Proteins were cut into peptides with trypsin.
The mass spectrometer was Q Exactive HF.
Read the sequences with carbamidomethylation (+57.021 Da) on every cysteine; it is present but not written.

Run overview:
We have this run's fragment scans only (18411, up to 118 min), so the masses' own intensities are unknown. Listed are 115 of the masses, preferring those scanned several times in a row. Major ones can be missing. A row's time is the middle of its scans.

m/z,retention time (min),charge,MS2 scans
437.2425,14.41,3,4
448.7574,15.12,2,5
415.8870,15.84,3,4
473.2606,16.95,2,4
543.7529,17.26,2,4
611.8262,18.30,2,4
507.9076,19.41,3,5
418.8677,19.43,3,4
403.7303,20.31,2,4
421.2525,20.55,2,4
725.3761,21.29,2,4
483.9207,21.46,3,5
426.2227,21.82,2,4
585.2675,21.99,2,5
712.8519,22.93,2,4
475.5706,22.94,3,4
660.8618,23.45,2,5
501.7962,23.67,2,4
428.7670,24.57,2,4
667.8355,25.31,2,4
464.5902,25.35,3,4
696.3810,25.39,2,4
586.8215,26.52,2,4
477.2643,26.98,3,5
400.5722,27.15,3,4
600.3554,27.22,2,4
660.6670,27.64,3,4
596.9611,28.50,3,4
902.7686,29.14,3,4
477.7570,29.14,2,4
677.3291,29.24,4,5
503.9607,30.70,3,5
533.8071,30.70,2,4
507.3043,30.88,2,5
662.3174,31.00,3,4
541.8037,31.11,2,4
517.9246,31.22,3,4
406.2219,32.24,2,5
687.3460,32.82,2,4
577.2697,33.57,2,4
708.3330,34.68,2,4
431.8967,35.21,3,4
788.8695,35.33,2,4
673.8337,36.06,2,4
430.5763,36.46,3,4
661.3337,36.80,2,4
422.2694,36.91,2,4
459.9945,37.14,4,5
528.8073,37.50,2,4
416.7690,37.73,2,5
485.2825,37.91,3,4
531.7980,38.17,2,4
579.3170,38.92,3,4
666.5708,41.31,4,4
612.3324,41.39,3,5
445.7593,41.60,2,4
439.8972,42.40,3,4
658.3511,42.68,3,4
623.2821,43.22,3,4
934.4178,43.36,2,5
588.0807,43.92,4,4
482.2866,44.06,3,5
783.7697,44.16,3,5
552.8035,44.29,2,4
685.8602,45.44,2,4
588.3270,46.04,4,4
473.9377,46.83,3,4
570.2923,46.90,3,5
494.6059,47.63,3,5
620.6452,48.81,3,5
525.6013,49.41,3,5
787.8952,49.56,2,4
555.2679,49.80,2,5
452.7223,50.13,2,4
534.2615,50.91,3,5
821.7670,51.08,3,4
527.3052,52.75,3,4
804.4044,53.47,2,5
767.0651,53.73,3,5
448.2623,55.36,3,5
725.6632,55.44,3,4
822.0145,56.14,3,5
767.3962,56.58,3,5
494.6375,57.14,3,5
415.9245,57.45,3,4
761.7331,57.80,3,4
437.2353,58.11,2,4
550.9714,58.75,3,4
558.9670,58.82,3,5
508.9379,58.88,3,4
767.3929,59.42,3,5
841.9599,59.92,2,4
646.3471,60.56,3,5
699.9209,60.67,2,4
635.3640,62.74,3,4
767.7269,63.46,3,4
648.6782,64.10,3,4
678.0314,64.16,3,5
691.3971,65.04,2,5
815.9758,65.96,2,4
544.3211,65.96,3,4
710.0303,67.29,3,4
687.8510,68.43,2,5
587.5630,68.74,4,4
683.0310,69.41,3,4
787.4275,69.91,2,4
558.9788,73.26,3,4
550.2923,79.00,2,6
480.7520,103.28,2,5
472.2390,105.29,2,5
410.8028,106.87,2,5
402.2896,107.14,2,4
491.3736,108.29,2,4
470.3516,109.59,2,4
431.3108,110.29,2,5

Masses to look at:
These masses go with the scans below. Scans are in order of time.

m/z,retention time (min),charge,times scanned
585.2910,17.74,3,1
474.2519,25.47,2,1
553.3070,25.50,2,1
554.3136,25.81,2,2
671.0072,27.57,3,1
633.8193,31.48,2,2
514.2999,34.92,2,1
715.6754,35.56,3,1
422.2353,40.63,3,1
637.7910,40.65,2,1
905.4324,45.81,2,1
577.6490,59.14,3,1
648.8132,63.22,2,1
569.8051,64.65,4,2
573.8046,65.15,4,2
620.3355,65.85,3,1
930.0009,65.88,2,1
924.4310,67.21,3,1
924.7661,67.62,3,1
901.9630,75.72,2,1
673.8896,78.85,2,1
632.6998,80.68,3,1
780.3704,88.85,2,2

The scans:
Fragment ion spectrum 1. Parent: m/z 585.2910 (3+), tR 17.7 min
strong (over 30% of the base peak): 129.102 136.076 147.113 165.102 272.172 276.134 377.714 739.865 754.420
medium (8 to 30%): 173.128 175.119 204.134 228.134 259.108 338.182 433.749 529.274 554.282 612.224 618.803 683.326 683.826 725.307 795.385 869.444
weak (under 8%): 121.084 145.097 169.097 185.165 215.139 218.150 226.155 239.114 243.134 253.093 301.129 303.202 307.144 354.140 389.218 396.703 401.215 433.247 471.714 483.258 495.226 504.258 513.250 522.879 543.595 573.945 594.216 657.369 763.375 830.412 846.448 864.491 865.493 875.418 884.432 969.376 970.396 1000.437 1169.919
Putative peptide: FQLEETHDPKQEPR (firm)
Fragment ions:
175.119	y1
215.139	internal-LE-CO
226.155	internal-PK
239.114	internal-TH
243.134	internal-LE
253.093	internal-HD
259.108	b2-NH3
272.172	y2
276.134	b2
354.140	internal-THD
377.714	y6^2+
389.218	b3
401.215	y3
483.258	internal-PKQE
529.274	y4
554.282	y9^2+
618.803	y10^2+
657.369	y5
683.326	y11^2+
683.826	y11^2+ isotope
739.865	y12^2+
754.420	y6
795.385	y13-NH3^2+
869.444	y7
1000.437	b8

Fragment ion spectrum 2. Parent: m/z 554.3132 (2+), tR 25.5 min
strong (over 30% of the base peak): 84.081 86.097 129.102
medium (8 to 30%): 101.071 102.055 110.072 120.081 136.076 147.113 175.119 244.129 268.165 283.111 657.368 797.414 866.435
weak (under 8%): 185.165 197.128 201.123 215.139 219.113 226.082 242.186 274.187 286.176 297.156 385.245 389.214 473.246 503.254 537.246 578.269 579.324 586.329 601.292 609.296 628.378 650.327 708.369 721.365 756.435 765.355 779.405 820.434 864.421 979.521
Putative peptide: ATIVALSQM[Oxidation]R selected as M+2 (fair)
Fragment ions:
86.097	imm(L/I)
101.071	imm(Q)
175.119	y1
268.165	b3-H2O
286.176	b3
385.245	b4
473.246	y4-CH4SO
537.246	y4
586.329	y5-CH4SO
650.327	y5
657.368	y6-CH4SO
721.365	y6
756.435	y7-CH4SO
820.434	y7

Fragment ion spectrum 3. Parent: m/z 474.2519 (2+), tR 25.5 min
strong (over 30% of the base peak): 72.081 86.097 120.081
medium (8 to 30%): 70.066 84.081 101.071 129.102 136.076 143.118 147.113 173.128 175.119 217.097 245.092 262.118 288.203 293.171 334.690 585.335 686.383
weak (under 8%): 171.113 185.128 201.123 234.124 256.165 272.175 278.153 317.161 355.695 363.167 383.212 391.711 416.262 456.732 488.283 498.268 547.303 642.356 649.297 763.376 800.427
Putative peptide: FNTPAELR (firm)
Fragment ions:
70.066	imm(P)
86.097	imm(L/I)
120.081	imm(F)
175.119	y1
234.124	a2
245.092	b2-NH3
262.118	b2
288.203	y2
293.171	y5^2+
334.690	y6-H2O^2+
363.167	b3
391.711	y7-H2O^2+
488.283	y4
585.335	y5
686.383	y6
800.427	y7

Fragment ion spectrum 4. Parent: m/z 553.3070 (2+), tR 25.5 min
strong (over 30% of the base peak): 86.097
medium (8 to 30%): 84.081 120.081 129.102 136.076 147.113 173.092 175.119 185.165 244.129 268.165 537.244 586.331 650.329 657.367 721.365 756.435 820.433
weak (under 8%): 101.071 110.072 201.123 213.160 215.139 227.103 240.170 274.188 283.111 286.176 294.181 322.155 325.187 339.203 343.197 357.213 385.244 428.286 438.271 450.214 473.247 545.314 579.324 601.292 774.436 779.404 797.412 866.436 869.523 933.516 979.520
Putative peptide: ATIVALSQM[Oxidation]R (firm)
Fragment ions:
86.097	imm(L/I)
101.071	imm(Q)
173.092	b2
175.119	y1
185.165	internal-IV-CO
201.123	internal-LS
213.160	internal-IV
215.139	internal-TI
268.165	b3-H2O
286.176	b3
322.155	y2
385.244	b4
438.271	b5-H2O
450.214	y3
473.247	y4-CH4SO
537.244	y4
586.331	y5-CH4SO
650.329	y5
657.367	y6-CH4SO
721.365	y6
756.435	y7-CH4SO
820.433	y7
869.523	y8-CH4SO
933.516	y8

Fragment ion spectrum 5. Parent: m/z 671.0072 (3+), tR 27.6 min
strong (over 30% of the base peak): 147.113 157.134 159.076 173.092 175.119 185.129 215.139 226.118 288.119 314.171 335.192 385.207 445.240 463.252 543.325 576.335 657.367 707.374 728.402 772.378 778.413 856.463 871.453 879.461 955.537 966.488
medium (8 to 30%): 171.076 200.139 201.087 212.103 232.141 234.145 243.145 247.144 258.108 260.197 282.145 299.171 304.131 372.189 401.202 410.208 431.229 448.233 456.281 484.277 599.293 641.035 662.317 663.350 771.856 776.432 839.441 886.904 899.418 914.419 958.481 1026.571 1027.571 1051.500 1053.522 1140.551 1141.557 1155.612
Putative peptide: SAELNKEVSSSTAMIQTSK (firm)
Fragment ions:
147.113	y1
159.076	b2
234.145	y2
288.119	b3
304.131	internal-TAM
314.171	internal-AEL
335.192	y3
372.189	internal-NKE
401.202	b4
431.229	y8-H2O^2+
445.240	y4-H2O
463.252	y4
576.335	y5
707.374	y6
772.378	b7
778.413	y7
871.453	b8
879.461	y8
958.481	b9
966.488	y9
1053.522	y10
1140.551	y11
1141.557	y11 isotope

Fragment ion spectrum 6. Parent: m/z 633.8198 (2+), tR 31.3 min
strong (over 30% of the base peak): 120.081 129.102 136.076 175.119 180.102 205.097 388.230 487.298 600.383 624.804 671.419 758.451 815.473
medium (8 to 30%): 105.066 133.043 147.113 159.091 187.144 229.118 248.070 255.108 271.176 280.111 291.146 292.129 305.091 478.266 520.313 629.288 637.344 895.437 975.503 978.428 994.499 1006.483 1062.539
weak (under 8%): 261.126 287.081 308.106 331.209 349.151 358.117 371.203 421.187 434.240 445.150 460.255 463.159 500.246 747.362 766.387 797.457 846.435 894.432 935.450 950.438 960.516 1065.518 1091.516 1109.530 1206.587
Putative peptide: GFSCGSAIVGGVR (firm)
Fragment ions:
120.081	imm(F)
133.043	imm(C(cam))
175.119	y1
205.097	b2
248.070	internal-SC
287.081	internal-SCG-H2O
292.129	b3
305.091	internal-SCG
331.209	y3
371.203	y4-NH3
388.230	y4
487.298	y5
600.383	y6
671.419	y7
758.451	y8
797.457	y9-H2O
815.473	y9
975.503	y10
1062.539	y11

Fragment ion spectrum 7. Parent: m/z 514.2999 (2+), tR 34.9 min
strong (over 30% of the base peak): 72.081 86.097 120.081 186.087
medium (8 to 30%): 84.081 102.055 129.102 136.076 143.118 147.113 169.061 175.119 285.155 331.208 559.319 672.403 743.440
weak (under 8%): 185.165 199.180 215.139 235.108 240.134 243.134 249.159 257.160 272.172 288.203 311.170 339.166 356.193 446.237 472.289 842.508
Putative peptide: ANVAILDGVR (firm)
Fragment ions:
72.081	imm(V)
86.097	imm(L/I)
169.061	b2-NH3
175.119	y1
186.087	b2
257.160	a3
285.155	b3
331.208	y3
339.166	b4-NH3
356.193	b4
446.237	y4
559.319	y5
672.403	y6
743.440	y7
842.508	y8

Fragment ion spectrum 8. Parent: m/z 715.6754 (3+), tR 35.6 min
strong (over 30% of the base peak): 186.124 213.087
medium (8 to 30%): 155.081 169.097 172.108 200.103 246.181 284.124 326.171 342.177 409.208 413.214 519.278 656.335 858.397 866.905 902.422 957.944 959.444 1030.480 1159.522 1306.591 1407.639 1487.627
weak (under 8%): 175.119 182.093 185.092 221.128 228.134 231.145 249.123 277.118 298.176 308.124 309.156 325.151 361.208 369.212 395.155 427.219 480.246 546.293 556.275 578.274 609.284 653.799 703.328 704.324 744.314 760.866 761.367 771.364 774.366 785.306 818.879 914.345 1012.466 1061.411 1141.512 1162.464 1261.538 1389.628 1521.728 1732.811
Putative peptide: NVQAPDITFEATSDHSADVK (firm)
Fragment ions:
169.097	internal-AP
172.108	internal-QA-CO
185.092	internal-PD-CO
186.124	a2
200.103	internal-QA
213.087	internal-PD
221.128	internal-TF-CO
228.134	internal-VQ
246.181	y2
249.123	internal-TF
277.118	internal-FE
284.124	internal-APD
325.151	b3-NH3
326.171	internal-PDI
342.177	b3
361.208	y3
413.214	b4
427.219	internal-PDIT
519.278	y5
653.799	y12^2+
656.335	y6
703.328	internal-PDITFE
704.324	y13^2+
760.866	y14^2+
761.367	y14^2+ isotope
771.364	y7
858.397	y8
866.905	y16^2+
902.422	y17^2+
957.944	y18-NH3^2+
959.444	y9
1012.466	y10-H2O
1030.480	y10
1141.512	y11-H2O
1159.522	y11
1306.591	y12
1389.628	y13-H2O
1407.639	y13
1732.811	y16

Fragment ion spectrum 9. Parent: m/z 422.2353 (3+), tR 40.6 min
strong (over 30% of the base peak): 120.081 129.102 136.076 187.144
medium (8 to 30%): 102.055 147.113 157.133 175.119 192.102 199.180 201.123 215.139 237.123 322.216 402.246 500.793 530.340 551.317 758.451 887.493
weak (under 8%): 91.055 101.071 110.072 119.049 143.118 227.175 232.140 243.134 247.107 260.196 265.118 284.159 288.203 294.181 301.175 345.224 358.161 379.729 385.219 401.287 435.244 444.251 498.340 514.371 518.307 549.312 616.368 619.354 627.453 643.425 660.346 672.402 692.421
Putative peptide: YTLEDLKNLR (firm)
Fragment ions:
102.055	imm(E)
136.076	imm(Y)
175.119	y1
187.144	internal-TL-CO
215.139	internal-TL
237.123	a2
243.134	internal-LE
247.107	b2-H2O
265.118	b2
288.203	y2
322.216	y5^2+
358.161	internal-LED
379.729	y6^2+
385.219	y3-NH3
402.246	y3
435.244	y7-H2O^2+
444.251	y7^2+
500.793	y8^2+
530.340	y4
551.317	y9^2+
643.425	y5
758.451	y6
887.493	y7

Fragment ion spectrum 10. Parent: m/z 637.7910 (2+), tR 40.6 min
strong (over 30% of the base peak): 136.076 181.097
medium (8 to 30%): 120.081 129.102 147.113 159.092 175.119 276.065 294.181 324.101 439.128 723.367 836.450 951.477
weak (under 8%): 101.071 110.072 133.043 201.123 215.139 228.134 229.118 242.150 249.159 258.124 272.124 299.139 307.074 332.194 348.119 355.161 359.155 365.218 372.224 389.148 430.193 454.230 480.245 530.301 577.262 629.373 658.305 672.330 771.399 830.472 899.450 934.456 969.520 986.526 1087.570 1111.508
Putative peptide: YCDLSGVDAFK (firm)
Fragment ions:
120.081	imm(F)
129.102	y1-H2O
133.043	imm(C(cam))
136.076	imm(Y)
147.113	y1
201.123	internal-LS
229.118	internal-DL
272.124	internal-GVD
276.065	internal-CD
294.181	y2
324.101	b2
359.155	internal-SGVD
365.218	y3
389.148	internal-CDL
439.128	b3
480.245	y4
723.367	y7
836.450	y8
934.456	y9-NH3
951.477	y9
1111.508	y10

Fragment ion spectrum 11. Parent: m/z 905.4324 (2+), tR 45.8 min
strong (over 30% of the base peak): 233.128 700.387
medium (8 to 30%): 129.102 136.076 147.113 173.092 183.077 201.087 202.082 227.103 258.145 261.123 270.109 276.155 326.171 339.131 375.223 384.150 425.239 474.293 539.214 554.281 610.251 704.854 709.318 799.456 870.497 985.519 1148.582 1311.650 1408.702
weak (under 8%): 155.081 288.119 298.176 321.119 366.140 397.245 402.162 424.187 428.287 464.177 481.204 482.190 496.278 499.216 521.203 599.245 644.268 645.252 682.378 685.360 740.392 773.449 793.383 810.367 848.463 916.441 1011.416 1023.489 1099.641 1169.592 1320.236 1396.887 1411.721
Putative peptide: EASNPYYDAVPEVVEK (firm)
Fragment ions:
129.102	y1-H2O
136.076	imm(Y)
147.113	y1
173.092	a2
183.077	b2-H2O
201.087	b2
202.082	internal-SN
227.103	internal-PE
233.128	internal-PY-CO
258.145	y2-H2O
261.123	internal-PY
270.109	b3-H2O
276.155	y2
288.119	b3
326.171	internal-VPE
375.223	y3
384.150	b4-H2O
402.162	b4
424.187	internal-PYY
425.239	internal-VPEV
474.293	y4
481.204	b5-H2O
482.190	b5-NH3
499.216	b5
539.214	internal-PYYD
554.281	internal-PEVVE
610.251	internal-PYYDA
644.268	b6-H2O
645.252	b6-NH3
682.378	y6-H2O
700.387	y6
704.854	y12^2+
709.318	internal-PYYDAV
799.456	y7
870.497	y8
985.519	y9
1148.582	y10
1311.650	y11
1408.702	y12

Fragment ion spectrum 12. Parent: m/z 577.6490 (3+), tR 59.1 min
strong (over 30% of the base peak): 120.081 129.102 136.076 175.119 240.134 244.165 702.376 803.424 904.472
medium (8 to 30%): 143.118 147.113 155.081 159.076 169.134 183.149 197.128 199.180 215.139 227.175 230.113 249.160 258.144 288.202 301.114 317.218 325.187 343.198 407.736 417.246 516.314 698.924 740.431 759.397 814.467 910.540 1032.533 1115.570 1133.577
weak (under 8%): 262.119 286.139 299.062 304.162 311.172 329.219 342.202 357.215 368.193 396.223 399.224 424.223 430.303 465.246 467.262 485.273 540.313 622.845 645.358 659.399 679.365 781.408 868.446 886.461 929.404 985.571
Putative peptide: ASVVGAITQTTGEVLER (firm)
Fragment ions:
159.076	b2
175.119	y1
240.134	b3-H2O
258.144	b3
286.139	internal-GEV
304.162	y2
325.187	internal-ITQ-H2O
329.219	a4
342.202	internal-EVL
343.198	internal-ITQ
357.215	b4
396.223	b5-H2O
399.224	internal-GEVL
417.246	y3
467.262	b6-H2O
485.273	b6
516.314	y4
645.358	y5
702.376	y6
803.424	y7
886.461	y8-H2O
904.472	y8
1032.533	y9
1115.570	y10-H2O
1133.577	y10

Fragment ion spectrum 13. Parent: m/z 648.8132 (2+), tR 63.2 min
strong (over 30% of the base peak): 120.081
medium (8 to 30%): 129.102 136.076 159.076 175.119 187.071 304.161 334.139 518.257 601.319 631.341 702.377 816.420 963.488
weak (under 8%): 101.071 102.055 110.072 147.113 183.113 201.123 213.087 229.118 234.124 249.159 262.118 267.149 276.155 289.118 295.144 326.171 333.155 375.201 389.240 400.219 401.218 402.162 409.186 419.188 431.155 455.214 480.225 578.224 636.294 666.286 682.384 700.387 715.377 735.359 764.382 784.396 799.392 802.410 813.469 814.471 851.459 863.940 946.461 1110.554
Putative peptide: DAFFNAIVDER (firm)
Fragment ions:
102.055	imm(E)
120.081	imm(F)
159.076	a2
175.119	y1
187.071	b2
234.124	internal-FN-CO
262.118	internal-FN
267.149	internal-FF-CO
295.144	internal-FF
304.161	y2
333.155	internal-FNA
334.139	b3
402.162	y3-NH3
409.186	internal-FFN
419.188	y3
480.225	internal-AFFN
518.257	y4
578.224	b5-NH3
631.341	y5
666.286	b6
702.377	y6
799.392	y7-NH3
816.420	y7
946.461	y8-NH3
963.488	y8
1110.554	y9

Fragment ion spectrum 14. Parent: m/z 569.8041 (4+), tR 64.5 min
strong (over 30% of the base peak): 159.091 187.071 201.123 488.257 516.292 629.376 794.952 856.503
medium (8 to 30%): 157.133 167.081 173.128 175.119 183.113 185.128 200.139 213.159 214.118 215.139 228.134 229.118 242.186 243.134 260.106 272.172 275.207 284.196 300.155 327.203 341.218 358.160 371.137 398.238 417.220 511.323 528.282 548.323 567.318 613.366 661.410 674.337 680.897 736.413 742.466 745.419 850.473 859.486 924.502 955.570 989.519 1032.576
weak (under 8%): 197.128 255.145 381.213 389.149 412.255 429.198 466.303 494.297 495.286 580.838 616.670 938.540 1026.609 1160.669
Putative peptide: ADLEMQVESLKEELICLKK (firm)
Fragment ions:
187.071	b2
275.207	y2
300.155	b3
358.160	internal-DLE
371.137	internal-EMQ-H2O
389.149	internal-EMQ
429.198	b4
548.323	y4
580.838	y9^2+
616.670	y15^3+
661.410	y5
680.897	y11^2+
736.413	y12-H2O^2+
745.419	y12^2+
794.952	y13^2+
850.473	y14-NH3^2+
924.502	y15^2+
1032.576	y8
1160.669	y9
Likely also present: LAVNLIPFPR/2 at m/z 570.35, with y1 175.119, b2 185.128, y2 272.172, b3 284.196, b4 398.238, b5 511.323, y4 516.292, y5 629.376, y6 742.466, y7 856.503, y8 955.570, y9 1026.609

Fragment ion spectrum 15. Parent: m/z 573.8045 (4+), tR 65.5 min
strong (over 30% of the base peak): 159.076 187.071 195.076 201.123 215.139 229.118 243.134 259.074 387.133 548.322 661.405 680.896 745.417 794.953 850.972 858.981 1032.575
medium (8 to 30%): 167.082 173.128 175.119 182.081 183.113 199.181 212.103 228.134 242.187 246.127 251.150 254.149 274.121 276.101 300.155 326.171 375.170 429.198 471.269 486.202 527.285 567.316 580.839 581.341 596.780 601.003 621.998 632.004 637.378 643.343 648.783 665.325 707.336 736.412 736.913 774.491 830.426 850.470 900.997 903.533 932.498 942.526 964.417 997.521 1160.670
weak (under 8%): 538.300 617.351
Relative to scan 14, this peptide measures about 16.00 Da heavier. Shared peaks include scan 14's y4, y5, y8, y9, y9^2+, y11^2+, y12^2+ and y13^2+. Moved by the same mass, divided by the ion's charge: scan 14's y15^2+ to 932.498, y15^3+ to 621.998.
Putative peptide: ADLEM[Oxidation]QVESLKEELICLKK (firm)
Fragment ions:
159.076	a2
173.128	internal-SL-CO
183.113	internal-SL-H2O
187.071	b2
201.123	internal-SL
215.139	internal-LE-CO
228.134	internal-QV
229.118	internal-DL
242.187	internal-LK
243.134	internal-LE
246.127	internal-IC-CO
274.121	internal-IC
276.101	internal-M[Oxidation]Q
300.155	b3
375.170	internal-M[Oxidation]QV
429.198	b4
527.285	y17^4+
548.322	y4
580.839	y9^2+
581.341	y9^2+ isotope
621.998	y15^3+
637.378	y10^2+
661.405	y5
680.896	y11^2+
736.412	y12-H2O^2+
736.913	y12-H2O^2+ isotope
745.417	y12^2+
774.491	y6
794.953	y13^2+
850.470	y14-NH3^2+
850.972	y14-NH3^2+ isotope
858.981	y14^2+
903.533	y7
932.498	y15^2+
1032.575	y8
1160.670	y9

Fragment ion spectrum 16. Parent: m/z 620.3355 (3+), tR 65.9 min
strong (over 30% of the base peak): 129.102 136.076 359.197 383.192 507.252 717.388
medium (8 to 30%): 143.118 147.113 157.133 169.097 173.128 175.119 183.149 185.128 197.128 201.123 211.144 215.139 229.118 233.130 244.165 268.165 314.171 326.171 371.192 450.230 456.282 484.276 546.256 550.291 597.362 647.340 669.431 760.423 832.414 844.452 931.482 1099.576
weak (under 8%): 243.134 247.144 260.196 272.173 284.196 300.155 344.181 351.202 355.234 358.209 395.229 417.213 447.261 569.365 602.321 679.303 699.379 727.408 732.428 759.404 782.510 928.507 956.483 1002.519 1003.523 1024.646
Putative peptide: IAELGIYPAVDPLGSTSR (firm)
Fragment ions:
136.076	imm(Y)
157.133	a2
169.097	internal-PA
175.119	y1
183.149	internal-PL-CO
185.128	b2
211.144	internal-PL
215.139	internal-EL-CO
243.134	internal-EL
268.165	internal-PAV
284.196	internal-LGI
300.155	internal-ELG
314.171	b3
326.171	internal-DPL
359.197	y7^2+
371.192	internal-AELG
383.192	internal-PAVD
447.261	internal-LGIY
450.230	y4
456.282	a5
484.276	b5
507.252	y5
550.291	y11^2+
569.365	a6
597.362	b6
602.321	y6-H2O
699.379	y7-H2O
717.388	y7
732.428	a7
760.423	b7
832.414	y8
928.507	b9
931.482	y9
1002.519	y10
1003.523	y10 isotope
1099.576	y11

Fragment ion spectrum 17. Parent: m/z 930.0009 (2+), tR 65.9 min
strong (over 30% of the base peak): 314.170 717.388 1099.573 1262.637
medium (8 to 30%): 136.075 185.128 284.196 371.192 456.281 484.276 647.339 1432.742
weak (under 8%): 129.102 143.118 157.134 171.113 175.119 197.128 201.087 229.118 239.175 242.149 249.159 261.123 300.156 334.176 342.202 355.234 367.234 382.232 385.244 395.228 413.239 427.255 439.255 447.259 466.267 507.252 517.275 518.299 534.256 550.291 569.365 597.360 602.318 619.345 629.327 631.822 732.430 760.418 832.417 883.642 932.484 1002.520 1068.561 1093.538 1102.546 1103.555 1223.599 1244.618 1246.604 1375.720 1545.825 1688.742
The same neutral mass as scan 16, in a different charge state and at about the same time. Shared peaks include scan 16's b7, y1, y5, y7, y8, y10, y11 and y11^2+.
Putative peptide: IAELGIYPAVDPLGSTSR (firm)
Fragment ions:
136.075	imm(Y)
143.118	internal-LG-CO
157.134	a2
171.113	internal-LG
175.119	y1
185.128	b2
201.087	internal-AE
261.123	internal-YP
284.196	internal-LGI
300.156	internal-ELG
314.170	b3
334.176	internal-GIY
371.192	internal-AELG
413.239	internal-ELGI
427.255	b4
447.259	internal-LGIY
456.281	a5
466.267	b5-H2O
484.276	b5
507.252	y5
550.291	y11^2+
569.365	a6
597.360	b6
631.822	y12^2+
717.388	y7
732.430	a7
760.418	b7
832.417	y8
1002.520	y10
1099.573	y11
1244.618	y12-H2O
1262.637	y12
1375.720	y13
1432.742	y14
1545.825	y15

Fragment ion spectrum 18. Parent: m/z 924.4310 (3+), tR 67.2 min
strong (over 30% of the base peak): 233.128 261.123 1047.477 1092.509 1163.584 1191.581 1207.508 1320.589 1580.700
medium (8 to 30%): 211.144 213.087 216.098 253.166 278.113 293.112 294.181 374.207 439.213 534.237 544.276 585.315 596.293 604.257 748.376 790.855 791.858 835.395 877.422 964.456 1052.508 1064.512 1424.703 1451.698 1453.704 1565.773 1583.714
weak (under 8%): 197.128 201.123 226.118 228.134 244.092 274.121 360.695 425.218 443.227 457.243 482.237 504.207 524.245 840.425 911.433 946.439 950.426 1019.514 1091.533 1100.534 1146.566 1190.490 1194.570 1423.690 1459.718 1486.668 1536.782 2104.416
Putative peptide: IREWYESQVPYICPDYQSYFK (firm)
Fragment ions:
197.128	internal-VP
213.087	internal-PD
216.098	internal-SQ
228.134	internal-QV
233.128	internal-PY-CO
253.166	b2-NH3
261.123	internal-PY
274.121	internal-IC
293.112	internal-YE
294.181	y2
374.207	internal-PYI
439.213	b6^2+
457.243	y3
504.207	internal-PDYQ
524.245	y8^2+
534.237	internal-PYIC
544.276	y4
585.315	b4
596.293	b9^2+
604.257	y9^2+
748.376	b5
790.855	y12^2+
835.395	y6
877.422	b6
911.433	b14^2+
946.439	b7-H2O
950.426	y7
964.456	b7
1047.477	y8
1064.512	a8
1092.509	b8
1163.584	a9
1190.490	y9-NH3
1191.581	b9
1207.508	y9
1320.589	y10
1423.690	a11
1451.698	b11
1580.700	y12

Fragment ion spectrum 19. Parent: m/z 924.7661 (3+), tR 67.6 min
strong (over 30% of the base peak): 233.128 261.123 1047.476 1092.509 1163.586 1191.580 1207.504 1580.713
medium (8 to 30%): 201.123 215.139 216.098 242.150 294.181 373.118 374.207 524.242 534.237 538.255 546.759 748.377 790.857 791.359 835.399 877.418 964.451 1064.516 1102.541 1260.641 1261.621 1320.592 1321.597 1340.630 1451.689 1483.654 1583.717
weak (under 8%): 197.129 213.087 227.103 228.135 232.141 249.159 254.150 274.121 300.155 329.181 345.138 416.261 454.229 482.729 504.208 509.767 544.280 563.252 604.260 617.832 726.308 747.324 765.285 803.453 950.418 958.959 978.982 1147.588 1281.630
Putative peptide: IREWYESQVPYICPDYQSYFK selected as M+1 (firm)
Fragment ions:
197.129	internal-VP
213.087	internal-PD
216.098	internal-SQ
228.135	internal-QV
233.128	internal-PY-CO
261.123	internal-PY
274.121	internal-IC
294.181	y2
345.138	internal-ESQ
373.118	internal-CPD
374.207	internal-PYI
482.729	b7^2+
504.208	internal-PDYQ
524.242	y8^2+
534.237	internal-PYIC
544.280	y4
546.759	b8^2+
604.260	y9^2+
748.377	b5
790.857	y12^2+
791.359	y12^2+ isotope
835.399	y6
877.418	b6
950.418	y7
964.451	b7
1047.476	y8
1064.516	a8
1092.509	b8
1163.586	a9
1191.580	b9
1207.504	y9
1320.592	y10
1321.597	y10 isotope
1451.689	b11
1483.654	y11
1580.713	y12

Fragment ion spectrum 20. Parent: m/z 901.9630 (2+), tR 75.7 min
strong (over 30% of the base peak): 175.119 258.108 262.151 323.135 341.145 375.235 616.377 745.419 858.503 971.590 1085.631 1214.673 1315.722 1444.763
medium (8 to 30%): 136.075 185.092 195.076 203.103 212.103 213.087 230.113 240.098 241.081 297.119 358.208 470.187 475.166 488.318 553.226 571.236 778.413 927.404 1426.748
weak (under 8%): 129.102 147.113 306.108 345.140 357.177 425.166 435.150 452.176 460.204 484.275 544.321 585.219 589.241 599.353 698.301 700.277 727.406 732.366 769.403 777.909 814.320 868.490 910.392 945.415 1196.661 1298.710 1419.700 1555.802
Putative peptide: ETQETENLLEQLISR (firm)
Fragment ions:
175.119	y1
203.103	a2
212.103	internal-TQ-H2O
213.087	b2-H2O
230.113	internal-TQ
240.098	internal-QE-H2O
258.108	internal-QE
262.151	y2
341.145	b3-H2O
345.140	internal-TEN
357.177	internal-ENL
358.208	y3-NH3
375.235	y3
460.204	internal-TQET
470.187	b4-H2O
484.275	internal-LLEQ
488.318	y4
571.236	b5-H2O
589.241	b5
599.353	y5-NH3
616.377	y5
700.277	b6-H2O
727.406	y6-H2O
745.419	y6
777.909	y13-H2O^2+
778.413	y13-H2O^2+ isotope
814.320	b7-H2O
858.503	y7
927.404	b8-H2O
945.415	b8
971.590	y8
1085.631	y9
1196.661	y10-H2O
1214.673	y10
1315.722	y11
1426.748	y12-H2O
1444.763	y12
1555.802	y13-NH3

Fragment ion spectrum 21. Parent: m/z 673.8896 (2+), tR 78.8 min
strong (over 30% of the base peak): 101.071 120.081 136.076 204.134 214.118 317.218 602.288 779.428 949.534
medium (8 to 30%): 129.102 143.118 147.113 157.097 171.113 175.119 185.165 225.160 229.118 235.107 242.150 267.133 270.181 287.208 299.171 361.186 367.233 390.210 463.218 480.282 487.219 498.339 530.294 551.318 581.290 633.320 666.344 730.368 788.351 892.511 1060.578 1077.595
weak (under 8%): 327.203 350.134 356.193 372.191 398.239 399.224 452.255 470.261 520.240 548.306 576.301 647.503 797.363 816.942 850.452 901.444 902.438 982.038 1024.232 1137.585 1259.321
Putative peptide: VGLQGILDAYLGK (firm)
Fragment ions:
101.071	imm(Q)
129.102	a2
136.076	imm(Y)
143.118	internal-GL-CO
147.113	y1
157.097	b2
171.113	internal-GL
204.134	y2
229.118	internal-LD
235.107	internal-AY
242.150	internal-LQ
270.181	b3
299.171	internal-GLQ
317.218	y3
350.134	internal-DAY
356.193	internal-GLQG
398.239	b4
399.224	internal-GILD
463.218	internal-LDAY
480.282	y4
530.294	y10-H2O^2+
551.318	y5
666.344	y6
779.428	y7
892.511	y8
949.534	y9
1077.595	y10

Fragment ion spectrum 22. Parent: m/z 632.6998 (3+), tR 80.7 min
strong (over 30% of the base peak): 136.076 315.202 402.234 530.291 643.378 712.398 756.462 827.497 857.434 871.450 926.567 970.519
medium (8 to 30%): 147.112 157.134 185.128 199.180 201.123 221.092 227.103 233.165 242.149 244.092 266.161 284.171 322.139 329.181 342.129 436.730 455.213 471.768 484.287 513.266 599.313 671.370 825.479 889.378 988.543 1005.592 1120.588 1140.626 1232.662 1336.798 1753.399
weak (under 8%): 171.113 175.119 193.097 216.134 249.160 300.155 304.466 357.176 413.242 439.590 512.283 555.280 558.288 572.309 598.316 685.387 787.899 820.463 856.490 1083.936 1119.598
Putative peptide: SKNELIADVVALLQSPAK (firm)
Fragment ions:
147.112	y1
157.134	internal-IA-CO
171.113	internal-VA
185.128	internal-IA
201.123	y2-NH3
216.134	b2
242.149	internal-LQ
244.092	internal-NE
300.155	internal-IAD
315.202	y3
329.181	internal-LQS
357.176	internal-NEL
402.234	y4
413.242	internal-LIAD
512.283	y5-H2O
513.266	y5-NH3
530.291	y5
555.280	b5-NH3
572.309	b5
643.378	y6
685.387	b6
756.462	y7
827.497	y8
871.450	b8
926.567	y9
970.519	b9
1140.626	b11

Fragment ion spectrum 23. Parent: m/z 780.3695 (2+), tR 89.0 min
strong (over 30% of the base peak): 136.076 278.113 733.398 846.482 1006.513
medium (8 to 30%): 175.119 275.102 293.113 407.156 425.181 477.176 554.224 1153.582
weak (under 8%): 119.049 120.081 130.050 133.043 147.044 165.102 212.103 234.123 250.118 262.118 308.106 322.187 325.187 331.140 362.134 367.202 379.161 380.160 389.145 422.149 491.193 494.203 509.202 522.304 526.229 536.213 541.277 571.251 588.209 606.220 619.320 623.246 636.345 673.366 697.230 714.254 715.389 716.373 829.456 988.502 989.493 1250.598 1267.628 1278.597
Putative peptide: [Acetyl]-SYNFCLPNLSFR (firm)
Fragment ions:
120.081	imm(F)
130.050	b1
133.043	imm(C(cam))
136.076	imm(Y)
175.119	y1
212.103	internal-PN
234.123	internal-NF-CO
250.118	internal-YN-CO
262.118	internal-NF
275.102	b2-H2O
278.113	internal-YN
293.113	b2
308.106	internal-FC
322.187	y2
325.187	internal-LPN
367.202	y6^2+
379.161	a3
389.145	b3-H2O
407.156	b3
422.149	internal-NFC
425.181	internal-YNF
522.304	y4
526.229	a4
536.213	b4-H2O
554.224	b4
619.320	y5-NH3
636.345	y5
697.230	b5-NH3
714.254	b5
715.389	y6-H2O
716.373	y6-NH3
733.398	y6
829.456	y7-NH3
846.482	y7
988.502	y8-H2O
989.493	y8-NH3
1006.513	y8
1153.582	y9
1250.598	y10-NH3
1267.628	y10

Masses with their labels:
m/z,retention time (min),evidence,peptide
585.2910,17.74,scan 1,FQLEETHDPKQEPR
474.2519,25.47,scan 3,FNTPAELR
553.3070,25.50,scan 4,ATIVALSQM[Oxidation]R
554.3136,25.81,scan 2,ATIVALSQM[Oxidation]R selected as M+2 (uncertain)
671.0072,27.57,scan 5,SAELNKEVSSSTAMIQTSK
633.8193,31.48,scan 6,GFSCGSAIVGGVR
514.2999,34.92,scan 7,ANVAILDGVR
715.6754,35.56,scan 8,NVQAPDITFEATSDHSADVK
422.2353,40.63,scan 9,YTLEDLKNLR
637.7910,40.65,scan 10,YCDLSGVDAFK
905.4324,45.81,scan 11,EASNPYYDAVPEVVEK
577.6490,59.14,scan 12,ASVVGAITQTTGEVLER
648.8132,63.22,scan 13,DAFFNAIVDER
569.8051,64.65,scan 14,ADLEMQVESLKEELICLKK
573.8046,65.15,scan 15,ADLEM[Oxidation]QVESLKEELICLKK
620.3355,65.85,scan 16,IAELGIYPAVDPLGSTSR
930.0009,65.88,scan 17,IAELGIYPAVDPLGSTSR
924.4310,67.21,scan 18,IREWYESQVPYICPDYQSYFK
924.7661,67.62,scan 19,IREWYESQVPYICPDYQSYFK selected as M+1
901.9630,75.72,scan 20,ETQETENLLEQLISR
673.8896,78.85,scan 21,VGLQGILDAYLGK
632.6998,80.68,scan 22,SKNELIADVVALLQSPAK
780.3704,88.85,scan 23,[Acetyl]-SYNFCLPNLSFR